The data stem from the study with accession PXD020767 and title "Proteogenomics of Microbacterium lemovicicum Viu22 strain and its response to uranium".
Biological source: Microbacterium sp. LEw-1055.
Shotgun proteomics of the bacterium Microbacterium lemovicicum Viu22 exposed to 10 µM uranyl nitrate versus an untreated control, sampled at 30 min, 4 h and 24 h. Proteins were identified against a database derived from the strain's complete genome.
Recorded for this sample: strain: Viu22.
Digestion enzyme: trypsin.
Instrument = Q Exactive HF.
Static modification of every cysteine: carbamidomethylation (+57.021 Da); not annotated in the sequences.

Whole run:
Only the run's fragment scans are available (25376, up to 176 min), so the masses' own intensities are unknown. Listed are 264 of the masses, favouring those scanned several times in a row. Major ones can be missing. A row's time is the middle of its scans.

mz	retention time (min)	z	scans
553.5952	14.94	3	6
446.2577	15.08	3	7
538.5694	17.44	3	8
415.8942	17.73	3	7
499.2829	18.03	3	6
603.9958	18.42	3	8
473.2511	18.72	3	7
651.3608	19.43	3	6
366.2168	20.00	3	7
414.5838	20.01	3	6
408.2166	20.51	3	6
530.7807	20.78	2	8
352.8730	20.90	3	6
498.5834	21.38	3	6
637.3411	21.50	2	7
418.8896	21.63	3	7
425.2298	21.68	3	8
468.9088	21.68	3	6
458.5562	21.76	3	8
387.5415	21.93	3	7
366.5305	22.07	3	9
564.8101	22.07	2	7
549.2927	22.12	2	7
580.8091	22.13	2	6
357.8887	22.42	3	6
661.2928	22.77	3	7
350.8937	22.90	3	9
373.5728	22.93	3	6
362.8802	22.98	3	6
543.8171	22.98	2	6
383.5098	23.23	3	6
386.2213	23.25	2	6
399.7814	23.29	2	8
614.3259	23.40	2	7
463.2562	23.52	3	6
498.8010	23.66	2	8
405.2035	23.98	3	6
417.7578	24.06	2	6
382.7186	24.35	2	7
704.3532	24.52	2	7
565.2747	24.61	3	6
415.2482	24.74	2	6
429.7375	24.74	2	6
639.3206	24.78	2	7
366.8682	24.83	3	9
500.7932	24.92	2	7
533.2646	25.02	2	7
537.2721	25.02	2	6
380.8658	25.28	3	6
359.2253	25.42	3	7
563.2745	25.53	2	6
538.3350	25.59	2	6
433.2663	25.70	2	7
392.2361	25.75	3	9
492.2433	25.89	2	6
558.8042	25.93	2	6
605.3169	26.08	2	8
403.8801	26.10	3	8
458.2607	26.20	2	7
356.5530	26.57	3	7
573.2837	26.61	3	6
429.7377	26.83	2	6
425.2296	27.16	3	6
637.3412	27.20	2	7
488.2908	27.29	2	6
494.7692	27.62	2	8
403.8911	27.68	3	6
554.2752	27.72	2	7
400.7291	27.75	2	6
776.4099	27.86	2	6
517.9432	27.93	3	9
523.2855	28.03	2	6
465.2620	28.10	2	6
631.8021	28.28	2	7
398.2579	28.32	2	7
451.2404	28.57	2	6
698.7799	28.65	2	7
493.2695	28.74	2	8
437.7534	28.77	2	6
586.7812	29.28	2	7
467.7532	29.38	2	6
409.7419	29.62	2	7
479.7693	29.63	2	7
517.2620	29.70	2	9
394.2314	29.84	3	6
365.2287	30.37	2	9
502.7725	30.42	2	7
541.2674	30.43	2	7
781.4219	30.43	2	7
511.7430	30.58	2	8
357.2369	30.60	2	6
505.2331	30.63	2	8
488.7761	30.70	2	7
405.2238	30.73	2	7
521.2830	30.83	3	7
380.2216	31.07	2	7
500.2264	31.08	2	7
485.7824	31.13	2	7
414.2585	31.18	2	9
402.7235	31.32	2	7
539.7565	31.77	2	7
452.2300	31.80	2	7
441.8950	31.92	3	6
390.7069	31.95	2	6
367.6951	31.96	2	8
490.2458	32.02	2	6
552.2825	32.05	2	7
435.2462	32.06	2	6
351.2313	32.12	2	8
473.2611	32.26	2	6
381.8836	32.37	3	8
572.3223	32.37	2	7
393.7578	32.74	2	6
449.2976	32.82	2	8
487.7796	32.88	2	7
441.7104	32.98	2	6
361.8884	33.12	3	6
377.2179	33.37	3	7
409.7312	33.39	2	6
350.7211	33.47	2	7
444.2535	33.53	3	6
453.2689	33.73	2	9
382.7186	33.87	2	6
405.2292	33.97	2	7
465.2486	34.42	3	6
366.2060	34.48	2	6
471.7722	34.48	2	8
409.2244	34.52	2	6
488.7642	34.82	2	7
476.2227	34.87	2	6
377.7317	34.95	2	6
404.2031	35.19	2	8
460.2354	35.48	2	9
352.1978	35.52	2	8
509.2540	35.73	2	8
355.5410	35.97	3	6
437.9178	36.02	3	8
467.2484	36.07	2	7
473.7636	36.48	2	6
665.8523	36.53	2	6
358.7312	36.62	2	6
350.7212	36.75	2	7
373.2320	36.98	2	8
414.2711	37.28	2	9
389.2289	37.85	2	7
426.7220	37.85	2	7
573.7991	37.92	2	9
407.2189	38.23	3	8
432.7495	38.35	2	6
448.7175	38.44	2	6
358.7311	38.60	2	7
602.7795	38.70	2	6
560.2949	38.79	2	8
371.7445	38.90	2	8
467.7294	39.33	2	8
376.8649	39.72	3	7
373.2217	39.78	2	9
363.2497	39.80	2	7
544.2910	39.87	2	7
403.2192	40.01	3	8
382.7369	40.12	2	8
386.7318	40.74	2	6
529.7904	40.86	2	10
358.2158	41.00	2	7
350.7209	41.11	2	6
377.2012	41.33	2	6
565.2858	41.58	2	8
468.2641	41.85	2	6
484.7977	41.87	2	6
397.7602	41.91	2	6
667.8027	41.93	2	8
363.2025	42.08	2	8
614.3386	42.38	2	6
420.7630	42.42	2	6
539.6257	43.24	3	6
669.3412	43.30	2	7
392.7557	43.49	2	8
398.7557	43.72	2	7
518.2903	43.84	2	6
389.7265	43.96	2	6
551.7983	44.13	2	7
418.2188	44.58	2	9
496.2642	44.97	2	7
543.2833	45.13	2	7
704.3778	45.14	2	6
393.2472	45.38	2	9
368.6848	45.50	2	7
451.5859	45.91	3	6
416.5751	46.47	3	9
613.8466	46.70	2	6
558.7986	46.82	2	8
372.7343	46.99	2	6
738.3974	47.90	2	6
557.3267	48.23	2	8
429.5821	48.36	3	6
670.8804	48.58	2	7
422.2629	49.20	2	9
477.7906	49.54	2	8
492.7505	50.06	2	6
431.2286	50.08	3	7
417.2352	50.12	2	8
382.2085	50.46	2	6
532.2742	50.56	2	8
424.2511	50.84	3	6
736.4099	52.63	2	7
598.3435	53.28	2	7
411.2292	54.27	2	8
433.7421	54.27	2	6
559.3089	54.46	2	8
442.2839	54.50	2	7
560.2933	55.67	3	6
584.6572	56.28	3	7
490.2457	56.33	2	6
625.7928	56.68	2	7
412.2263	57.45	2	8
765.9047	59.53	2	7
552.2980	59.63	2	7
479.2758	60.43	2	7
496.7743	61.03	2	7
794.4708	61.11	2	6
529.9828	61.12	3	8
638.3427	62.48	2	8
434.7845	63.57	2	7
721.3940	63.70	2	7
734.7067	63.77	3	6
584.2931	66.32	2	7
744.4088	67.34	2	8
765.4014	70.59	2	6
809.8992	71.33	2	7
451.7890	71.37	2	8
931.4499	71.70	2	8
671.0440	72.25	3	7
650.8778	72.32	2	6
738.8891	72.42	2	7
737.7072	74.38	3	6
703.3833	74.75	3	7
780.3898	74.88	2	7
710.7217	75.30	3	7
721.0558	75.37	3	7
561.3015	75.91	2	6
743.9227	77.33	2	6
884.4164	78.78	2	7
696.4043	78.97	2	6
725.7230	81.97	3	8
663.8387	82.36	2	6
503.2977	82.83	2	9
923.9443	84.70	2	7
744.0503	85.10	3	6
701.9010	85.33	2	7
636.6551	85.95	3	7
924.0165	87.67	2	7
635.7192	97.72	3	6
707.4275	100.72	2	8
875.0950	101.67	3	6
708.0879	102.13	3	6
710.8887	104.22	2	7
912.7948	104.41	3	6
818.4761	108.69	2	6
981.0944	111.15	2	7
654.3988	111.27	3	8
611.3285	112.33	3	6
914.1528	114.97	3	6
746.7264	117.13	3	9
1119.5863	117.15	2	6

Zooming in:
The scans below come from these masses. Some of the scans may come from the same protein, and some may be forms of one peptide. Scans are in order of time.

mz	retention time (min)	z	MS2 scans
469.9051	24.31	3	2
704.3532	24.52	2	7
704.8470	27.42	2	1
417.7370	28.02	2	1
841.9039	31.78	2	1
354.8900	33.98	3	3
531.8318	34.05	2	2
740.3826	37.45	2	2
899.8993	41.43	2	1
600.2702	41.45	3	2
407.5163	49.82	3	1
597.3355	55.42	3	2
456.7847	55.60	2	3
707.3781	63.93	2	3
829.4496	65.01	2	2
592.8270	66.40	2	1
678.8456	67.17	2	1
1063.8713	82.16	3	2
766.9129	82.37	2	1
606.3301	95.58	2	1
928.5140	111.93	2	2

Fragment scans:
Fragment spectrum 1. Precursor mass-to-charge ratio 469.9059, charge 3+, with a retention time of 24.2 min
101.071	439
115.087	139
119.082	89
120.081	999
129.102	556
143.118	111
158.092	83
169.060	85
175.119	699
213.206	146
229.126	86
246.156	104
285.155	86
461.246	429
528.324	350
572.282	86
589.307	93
Fragment matches:
- y1 +R, 175.119
- y2 +A, 246.156
- y5 +GSA, 461.246
- y6 +Q, 589.307
- b3 +VGQ, 285.155
- y1-NH3, 158.092
- y2-NH3, 229.126
- y6-NH3, 572.282
- a2, 129.102
- immonium Q, 101.071
- immonium F, 120.081
Proposed sequence: VGQQSAFTQGSAAR
Est. probability: 0.90

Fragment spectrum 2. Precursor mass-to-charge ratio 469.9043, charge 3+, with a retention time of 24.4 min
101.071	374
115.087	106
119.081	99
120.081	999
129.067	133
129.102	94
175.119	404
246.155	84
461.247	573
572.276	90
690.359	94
Same precursor as scan 1 and at about the same time. The peaks in common include scan 1's y1, y2 and y5.
Fragment matches:
- y1 +R, 175.119
- y2 +A, 246.155
- y5 +GSA, 461.247
- y7 +TQ, 690.359
- y6-NH3, 572.276
- a2, 129.102
- immonium Q, 101.071
- immonium F, 120.081
Proposed sequence: VGQQSAFTQGSAAR
Est. probability: 0.90

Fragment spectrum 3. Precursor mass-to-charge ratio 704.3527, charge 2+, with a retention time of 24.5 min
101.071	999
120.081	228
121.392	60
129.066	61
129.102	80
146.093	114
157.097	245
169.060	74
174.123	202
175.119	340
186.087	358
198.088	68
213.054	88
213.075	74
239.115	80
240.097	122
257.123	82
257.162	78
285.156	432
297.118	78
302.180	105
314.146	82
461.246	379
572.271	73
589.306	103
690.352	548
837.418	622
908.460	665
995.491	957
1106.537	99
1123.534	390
Same neutral mass as scan 2, in a different charge state and at about the same time. The peaks in common include scan 2's y1, y5 and y7.
Fragment matches:
- y1 +R, 175.119
- y5, 461.246
- y6 +Q, 589.306
- y7 +T, 690.352
- y8 +F, 837.418
- y9 +A, 908.460
- y10 +S, 995.491
- b2 +VG, 157.097
- b3 +Q, 285.156
- a2, 129.102
- a3, 257.162
- int GQ, 186.087
- int QQ, 257.123
- int GQQ, 314.146
- immonium Q, 101.071
- immonium F, 120.081
Proposed sequence: VGQQSAFTQGSAAR
Est. probability: 0.99

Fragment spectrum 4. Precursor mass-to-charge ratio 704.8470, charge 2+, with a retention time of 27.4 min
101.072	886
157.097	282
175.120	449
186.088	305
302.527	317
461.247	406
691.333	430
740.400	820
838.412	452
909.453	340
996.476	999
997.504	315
Compared with scan 2, this peptide measures about 0.99 Da heavier. The peaks in common include that scan's y1 and y5. Shifted by that mass: scan 2's y7 to 691.333.
Fragment matches:
- y1 +R, 175.120
- y5, 461.247
- y7 +TQ(deam), 691.333
- y8 +F, 838.412
- y9 +A, 909.453
- y10 +S, 996.476
- b2 +VG, 157.097
- int GQ, 186.088
- immonium Q, 101.072
Proposed sequence: VGQQSAFTQ(deam)GSAAR
Est. probability: 0.98

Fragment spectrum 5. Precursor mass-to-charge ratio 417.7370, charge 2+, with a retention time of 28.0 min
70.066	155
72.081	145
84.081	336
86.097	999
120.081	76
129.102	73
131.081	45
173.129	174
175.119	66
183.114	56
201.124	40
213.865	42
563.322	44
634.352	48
Fragment matches:
- y1 +R, 175.119
- y5, 563.322
- y6 +A, 634.352
- b2 +LS, 201.124
- b2-H2O, 183.114
- a2, 173.129
- immonium L/I, 86.097
Proposed sequence: LSASSLTR
Est. probability: 0.70

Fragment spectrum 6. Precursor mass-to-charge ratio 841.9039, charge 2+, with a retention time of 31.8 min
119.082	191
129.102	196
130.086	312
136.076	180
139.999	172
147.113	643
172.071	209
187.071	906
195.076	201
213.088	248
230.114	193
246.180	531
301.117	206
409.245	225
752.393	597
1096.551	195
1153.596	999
Fragment matches:
- y1 +K, 147.113
- y2 +V, 246.180
- y3 +Y, 409.245
- y6 +SQQ, 752.393
- y10, 1096.551
- y11 +G, 1153.596
- b3 +GGG, 172.071
- b4 +E, 301.117
- y1-H2O, 129.102
- y1-NH3, 130.086
- int GE, 187.071
- int TQ, 230.114
- immonium Y, 136.076
Proposed sequence: GGGETQGGSSISQQYVK
Est. probability: 0.99

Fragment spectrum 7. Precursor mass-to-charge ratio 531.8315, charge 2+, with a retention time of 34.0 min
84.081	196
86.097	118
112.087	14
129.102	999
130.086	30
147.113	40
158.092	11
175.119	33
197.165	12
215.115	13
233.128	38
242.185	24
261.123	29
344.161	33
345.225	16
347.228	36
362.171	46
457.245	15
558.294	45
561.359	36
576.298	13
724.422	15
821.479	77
Fragment matches:
- y1 +K, 147.113
- y3 +TV, 347.228
- y5 +TL, 561.359
- y6 +Y, 724.422
- y7 +P, 821.479
- b2 +IK, 242.185
- y1-H2O, 129.102
- y1-NH3, 130.086
- immonium K-NH3, 84.081
- immonium L/I, 86.097
Proposed sequence: IKPYTLTVK
Est. probability: 0.99

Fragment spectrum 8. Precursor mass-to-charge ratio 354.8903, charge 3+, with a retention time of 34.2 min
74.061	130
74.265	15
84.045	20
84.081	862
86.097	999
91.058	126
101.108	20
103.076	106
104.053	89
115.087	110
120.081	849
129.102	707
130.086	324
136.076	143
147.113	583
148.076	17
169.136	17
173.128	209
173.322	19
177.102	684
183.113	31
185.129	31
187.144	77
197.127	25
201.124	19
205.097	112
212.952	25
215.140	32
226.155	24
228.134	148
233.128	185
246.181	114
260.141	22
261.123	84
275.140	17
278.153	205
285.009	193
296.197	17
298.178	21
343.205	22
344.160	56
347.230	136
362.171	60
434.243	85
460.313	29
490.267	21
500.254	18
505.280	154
Fragment matches:
- y1 +K, 147.113
- y1^2, 74.061
- y2 +V, 246.181
- y3 +T, 347.230
- y4 +L, 460.313
- y1-H2O, 129.102
- y1-NH3, 130.086
- int PYT-H2O, 344.160
- int PYT, 362.171
- int KPYT, 490.267
- immonium K-NH3, 84.081
- immonium L/I, 86.097
- immonium K, 101.108
- immonium Y, 136.076
Proposed sequence: IKPYTLTVK
Est. probability: 0.99

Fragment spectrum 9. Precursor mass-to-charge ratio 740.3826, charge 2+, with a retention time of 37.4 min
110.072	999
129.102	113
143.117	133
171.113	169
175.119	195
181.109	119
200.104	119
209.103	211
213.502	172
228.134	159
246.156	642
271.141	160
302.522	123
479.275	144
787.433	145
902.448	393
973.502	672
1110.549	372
Fragment matches:
- y1 +R, 175.119
- y2 +A, 246.156
- y7, 787.433
- y8 +D, 902.448
- y9 +A, 973.502
- y10 +H, 1110.549
- b2 +VA, 171.113
- b3 +G, 228.134
- a2, 143.117
- int AH-CO, 181.109
- int AGA, 200.104
- int AH, 209.103
- int AGAA, 271.141
- immonium H, 110.072
Proposed sequence: VAGAAHADEVLAEAR
Est. probability: 0.99

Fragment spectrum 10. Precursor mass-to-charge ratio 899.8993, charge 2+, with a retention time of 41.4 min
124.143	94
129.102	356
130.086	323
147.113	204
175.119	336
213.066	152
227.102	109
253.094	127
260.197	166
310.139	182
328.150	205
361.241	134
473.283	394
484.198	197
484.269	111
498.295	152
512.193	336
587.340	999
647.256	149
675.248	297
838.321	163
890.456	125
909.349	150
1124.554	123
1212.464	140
Fragment matches:
- y1 +K, 147.113
- y2 +L, 260.197
- y3 +T, 361.241
- y5 +PE, 587.340
- y8 +TSD, 890.456
- y10 +YA, 1124.554
- b5, 512.193
- b6 +Y, 675.248
- b7 +Y, 838.321
- b8 +A, 909.349
- b11 +TSD, 1212.464
- y1-H2O, 129.102
- y1-NH3, 130.086
- a5, 484.198
- int PE, 227.102
- int DH, 253.094
- int PET-H2O, 310.139
- int PET, 328.150
Proposed sequence: MGADHYYATSDPETLK
Est. probability: 0.99

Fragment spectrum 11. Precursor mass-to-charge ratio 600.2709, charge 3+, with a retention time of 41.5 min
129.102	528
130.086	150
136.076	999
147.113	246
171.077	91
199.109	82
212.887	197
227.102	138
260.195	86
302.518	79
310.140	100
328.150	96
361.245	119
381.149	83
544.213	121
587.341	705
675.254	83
The same neutral mass as scan 10, at another charge and at about the same time. Shared peaks include that scan's b6, y1, y2, y3 and y5.
Fragment matches:
- y1 +K, 147.113
- y2 +L, 260.195
- y3 +T, 361.245
- y5 +PE, 587.341
- b6, 675.254
- y1-H2O, 129.102
- y1-NH3, 130.086
- int PE-CO, 199.109
- int PE, 227.102
- int PET-H2O, 310.140
- int PET, 328.150
- int GADH, 381.149
- immonium Y, 136.076
Proposed sequence: MGADHYYATSDPETLK
Est. probability: 0.90

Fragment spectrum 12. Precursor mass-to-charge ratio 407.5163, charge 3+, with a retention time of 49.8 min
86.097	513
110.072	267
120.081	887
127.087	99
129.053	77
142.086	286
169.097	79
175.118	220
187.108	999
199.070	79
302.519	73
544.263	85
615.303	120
Fragment matches:
- y1 +R, 175.118
- y4 +THM, 544.263
- y5 +A, 615.303
- a2, 187.108
- immonium H, 110.072
- immonium F, 120.081
Proposed sequence: DVEDFATHMR
Est. probability: 0.80

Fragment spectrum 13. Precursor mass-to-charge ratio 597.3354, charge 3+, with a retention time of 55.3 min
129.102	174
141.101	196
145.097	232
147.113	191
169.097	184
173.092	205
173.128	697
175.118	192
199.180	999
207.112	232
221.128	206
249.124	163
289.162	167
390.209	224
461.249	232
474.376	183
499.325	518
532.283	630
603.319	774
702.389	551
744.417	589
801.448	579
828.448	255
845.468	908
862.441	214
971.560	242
Fragment matches:
- y1 +R, 175.118
- y3 +GG, 289.162
- y4 +T, 390.209
- y5 +A, 461.249
- y6 +A, 532.283
- y7 +A, 603.319
- y8 +V, 702.389
- y9 +V, 801.448
- y11 +GI, 971.560
- a2, 199.180
- int PA-CO, 141.101
- int AT-CO, 145.097
- int PA, 169.097
- int AT, 173.092
Proposed sequence: LLPATEGHGIVVAAATGGR
Est. probability: 0.99

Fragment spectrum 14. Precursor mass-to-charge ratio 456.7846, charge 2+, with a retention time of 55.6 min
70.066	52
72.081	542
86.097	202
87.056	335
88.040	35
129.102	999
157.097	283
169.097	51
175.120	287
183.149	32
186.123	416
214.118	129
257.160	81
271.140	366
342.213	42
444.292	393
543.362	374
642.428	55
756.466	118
Fragment matches:
- y1 +R, 175.120
- y4 +GLV, 444.292
- y5 +V, 543.362
- y6 +V, 642.428
- y7 +N, 756.466
- b2 +GV, 157.097
- b3 +N, 271.140
- y2-NH3, 257.160
- a2, 129.102
- int VN-CO, 186.123
- int VN, 214.118
- immonium V, 72.081
- immonium L/I, 86.097
- immonium N, 87.056
Proposed sequence: GVNVVGLVR
Est. probability: 0.99
From: Oxidoreductase/dehydrogenase (MTE01_30250, A0A4Y3QSS4, Microbacterium testaceum)

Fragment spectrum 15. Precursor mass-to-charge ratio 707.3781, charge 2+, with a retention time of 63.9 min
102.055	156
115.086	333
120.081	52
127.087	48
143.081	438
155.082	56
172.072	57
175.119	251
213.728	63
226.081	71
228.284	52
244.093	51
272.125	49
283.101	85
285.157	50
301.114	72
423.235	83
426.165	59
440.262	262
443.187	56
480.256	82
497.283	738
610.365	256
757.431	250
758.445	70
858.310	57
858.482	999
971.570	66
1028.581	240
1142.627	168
Fragment matches:
- y1 +R, 175.119
- y4 +PPA, 440.262
- y5 +G, 497.283
- y6 +I, 610.365
- y7 +F, 757.431
- y8 +T, 858.482
- y9 +I, 971.570
- y10 +G, 1028.581
- y11 +N, 1142.627
- b2 +AA, 143.081
- b3 +E, 272.125
- b5 +NG, 443.187
- y4-NH3, 423.235
- y5-NH3, 480.256
- b5-NH3, 426.165
- a2, 115.086
- int GP-CO, 127.087
- int GP, 155.082
- int NG, 172.072
- int EN-H2O, 226.081
- int EN, 244.093
- int ENG-H2O, 283.101
- int NGI, 285.157
- int ENG, 301.114
- immonium E, 102.055
- immonium F, 120.081
Proposed sequence: AAENGITFIGPPAR
Est. probability: 0.99

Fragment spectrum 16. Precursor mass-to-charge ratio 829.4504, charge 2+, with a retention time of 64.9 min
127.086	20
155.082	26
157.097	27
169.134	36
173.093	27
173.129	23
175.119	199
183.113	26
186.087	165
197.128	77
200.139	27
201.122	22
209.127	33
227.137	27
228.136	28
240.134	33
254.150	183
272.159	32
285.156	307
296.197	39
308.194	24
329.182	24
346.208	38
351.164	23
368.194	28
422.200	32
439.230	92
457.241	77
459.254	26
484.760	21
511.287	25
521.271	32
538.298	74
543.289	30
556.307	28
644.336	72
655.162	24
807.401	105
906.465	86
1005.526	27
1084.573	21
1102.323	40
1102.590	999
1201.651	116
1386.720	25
Fragment matches:
- y1 +R, 175.119
- y5, 543.289
- y6 +T, 644.336
- y7 +Y, 807.401
- y8 +V, 906.465
- y9 +V, 1005.526
- y10 +P, 1102.590
- y11 +V, 1201.651
- y13 +GQ, 1386.720
- b2 +AT, 173.093
- b3 +V, 272.159
- b4 +G, 329.182
- b5 +Q, 457.241
- b6 +V, 556.307
- y10-H2O, 1084.573
- b2-H2O, 155.082
- b3-H2O, 254.150
- b5-H2O, 439.230
- b6-H2O, 538.298
- int VG, 157.097
- int VP-CO, 169.134
- int TV-CO, 173.129
- int TV-H2O, 183.113
- int GQ, 186.087
- int VP, 197.128
- int QV-CO, 200.139
- int TV, 201.122
- int QV, 228.136
- int VGQ, 285.156
- int VPV, 296.197
Proposed sequence: ATVGQVPVVYTGPVDR
Est. probability: 0.99
From: UDP-galactopyranose mutase (MTE01_03540, A0A4Y3QHL9, Microbacterium testaceum)

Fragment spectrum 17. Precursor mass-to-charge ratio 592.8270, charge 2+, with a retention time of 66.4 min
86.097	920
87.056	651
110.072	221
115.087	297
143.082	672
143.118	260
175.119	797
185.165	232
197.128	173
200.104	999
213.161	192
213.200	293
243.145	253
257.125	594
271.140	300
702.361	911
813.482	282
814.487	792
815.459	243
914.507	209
Fragment matches:
- y1 +R, 175.119
- y6, 702.361
- y8 +VL, 914.507
- b2 +AA, 143.082
- b3 +G, 200.104
- b4 +A, 271.140
- a2, 115.087
- a4, 243.145
- int VL-CO, 185.165
- int VL, 213.161
- immonium L/I, 86.097
Proposed sequence: AAGAVLPDMIAR
Est. probability: 0.99

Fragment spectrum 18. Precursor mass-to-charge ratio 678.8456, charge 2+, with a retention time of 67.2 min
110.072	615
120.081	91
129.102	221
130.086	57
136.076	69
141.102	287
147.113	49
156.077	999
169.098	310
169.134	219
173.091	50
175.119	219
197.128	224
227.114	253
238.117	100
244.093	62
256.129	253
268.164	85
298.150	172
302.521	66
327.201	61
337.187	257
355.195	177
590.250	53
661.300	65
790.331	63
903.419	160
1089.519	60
Fragment matches:
- y1 +H, 156.077
- y2 +A, 227.114
- y3 +A, 298.150
- y5 +YE, 590.250
- y6 +A, 661.300
- y7 +E, 790.331
- y8 +I, 903.419
- y10 +SV, 1089.519
- b2 +VP, 197.128
- b3 +A, 268.164
- b4 +S, 355.195
- b4-H2O, 337.187
- a2, 169.134
- a4, 327.201
- int PA-CO, 141.102
- int PA, 169.098
- int PAS-H2O, 238.117
- int PAS, 256.129
- immonium H, 110.072
- immonium Y, 136.076
Proposed sequence: VPASVIEAYEAAH
Est. probability: 0.99

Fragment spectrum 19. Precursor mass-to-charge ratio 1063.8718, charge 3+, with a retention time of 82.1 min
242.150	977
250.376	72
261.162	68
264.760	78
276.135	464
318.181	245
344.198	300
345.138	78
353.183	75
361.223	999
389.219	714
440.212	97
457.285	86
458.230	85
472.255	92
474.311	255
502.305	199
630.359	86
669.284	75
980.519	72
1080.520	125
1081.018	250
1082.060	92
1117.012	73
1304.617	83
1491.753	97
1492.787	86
Fragment matches:
- y13, 1491.753
- y20^2, 1080.520
- b3 +LAG, 242.150
- b4 +F, 389.219
- b5 +L, 502.305
- b6 +Q, 630.359
- y11-NH3, 1304.617
- a4, 361.223
- a5, 474.311
- int AGF, 276.135
- int GFL, 318.181
- int QSE, 345.138
- y20^2+i, 1081.018
Proposed sequence: LAGFLQSELAPAAGQEDAVGRENYALQSQR
Est. probability: 0.60

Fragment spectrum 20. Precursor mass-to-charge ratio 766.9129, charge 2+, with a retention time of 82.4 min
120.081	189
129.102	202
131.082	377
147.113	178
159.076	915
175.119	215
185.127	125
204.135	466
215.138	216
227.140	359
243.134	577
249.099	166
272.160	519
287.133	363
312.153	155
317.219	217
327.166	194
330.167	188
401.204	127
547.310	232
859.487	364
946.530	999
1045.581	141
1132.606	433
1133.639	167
Fragment matches:
- y1 +K, 147.113
- y2 +G, 204.135
- y3 +L, 317.219
- y5 +TE, 547.310
- y8 +AQI, 859.487
- y9 +S, 946.530
- y10 +V, 1045.581
- y11 +S, 1132.606
- b2 +SA, 159.076
- b3 +L, 272.160
- b4 +E, 401.204
- y1-H2O, 129.102
- a2, 131.082
- int AL, 185.127
- int IT, 215.138
- int LE, 243.134
- int SAQ, 287.133
- int LES-H2O, 312.153
- int LES, 330.167
Proposed sequence: SALESVSAQITELGK
Est. probability: 0.99

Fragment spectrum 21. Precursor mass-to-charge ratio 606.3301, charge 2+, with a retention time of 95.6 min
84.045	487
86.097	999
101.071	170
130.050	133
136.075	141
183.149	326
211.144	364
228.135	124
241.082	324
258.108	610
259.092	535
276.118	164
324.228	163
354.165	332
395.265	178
Fragment matches:
- y2 +QE, 276.118
- b2 +EE, 259.092
- y1-H2O, 130.050
- y2-H2O, 258.108
- b2-H2O, 241.082
- b3-H2O, 354.165
- int PI-CO, 183.149
- int PI, 211.144
- int VQ, 228.135
- int PIL, 324.228
- int LAPI, 395.265
- immonium E-H2O, 84.045
- immonium L/I, 86.097
- immonium Q, 101.071
Proposed sequence: EELAPILAVQE
Est. probability: 0.60

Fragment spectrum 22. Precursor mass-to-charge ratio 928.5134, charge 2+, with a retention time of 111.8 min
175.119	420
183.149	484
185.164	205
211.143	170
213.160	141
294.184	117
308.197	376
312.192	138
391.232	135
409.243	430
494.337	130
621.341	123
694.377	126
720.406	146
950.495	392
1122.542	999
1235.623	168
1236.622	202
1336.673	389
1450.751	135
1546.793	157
Fragment matches:
- y1 +R, 175.119
- y5, 621.341
- y6 +V, 720.406
- y8 +TE, 950.495
- y10 +GD, 1122.542
- y11 +I, 1235.623
- y12 +T, 1336.673
- b2 +LV, 213.160
- a2, 185.164
- int PL-CO, 183.149
- int PL, 211.143
- int VPP, 294.184
- int PPL, 308.197
- int PLT, 312.192
- int PPLT, 409.243
- y11+i, 1236.622
Proposed sequence: LVPPLTIGDTEVGEFLR
Est. probability: 0.99

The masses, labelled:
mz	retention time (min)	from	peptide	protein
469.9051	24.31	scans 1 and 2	VGQQSAFTQGSAAR	-
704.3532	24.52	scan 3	VGQQSAFTQGSAAR	-
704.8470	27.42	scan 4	VGQQSAFTQ(deam)GSAAR	-
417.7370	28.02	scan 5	LSASSLTR (uncertain)	-
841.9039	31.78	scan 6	GGGETQGGSSISQQYVK	-
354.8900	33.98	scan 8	IKPYTLTVK	-
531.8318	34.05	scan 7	IKPYTLTVK	-
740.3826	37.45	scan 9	VAGAAHADEVLAEAR	-
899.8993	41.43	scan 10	MGADHYYATSDPETLK	-
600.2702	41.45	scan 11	MGADHYYATSDPETLK	-
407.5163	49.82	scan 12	DVEDFATHMR (uncertain)	-
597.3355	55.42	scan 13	LLPATEGHGIVVAAATGGR	-
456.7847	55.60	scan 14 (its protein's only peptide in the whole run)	GVNVVGLVR	Oxidoreductase/dehydrogenase (A0A4Y3QSS4) (rests on one peptide)
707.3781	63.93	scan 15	AAENGITFIGPPAR	-
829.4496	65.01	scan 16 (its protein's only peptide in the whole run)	ATVGQVPVVYTGPVDR	UDP-galactopyranose mutase (A0A4Y3QHL9) (rests on one peptide)
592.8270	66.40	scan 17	AAGAVLPDMIAR	-
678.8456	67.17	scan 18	VPASVIEAYEAAH	-
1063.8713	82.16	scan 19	LAGFLQSELAPAAGQEDAVGRENYALQSQR (uncertain)	-
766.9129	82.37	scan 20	SALESVSAQITELGK	-
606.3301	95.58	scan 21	EELAPILAVQE (uncertain)	-
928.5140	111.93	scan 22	LVPPLTIGDTEVGEFLR	-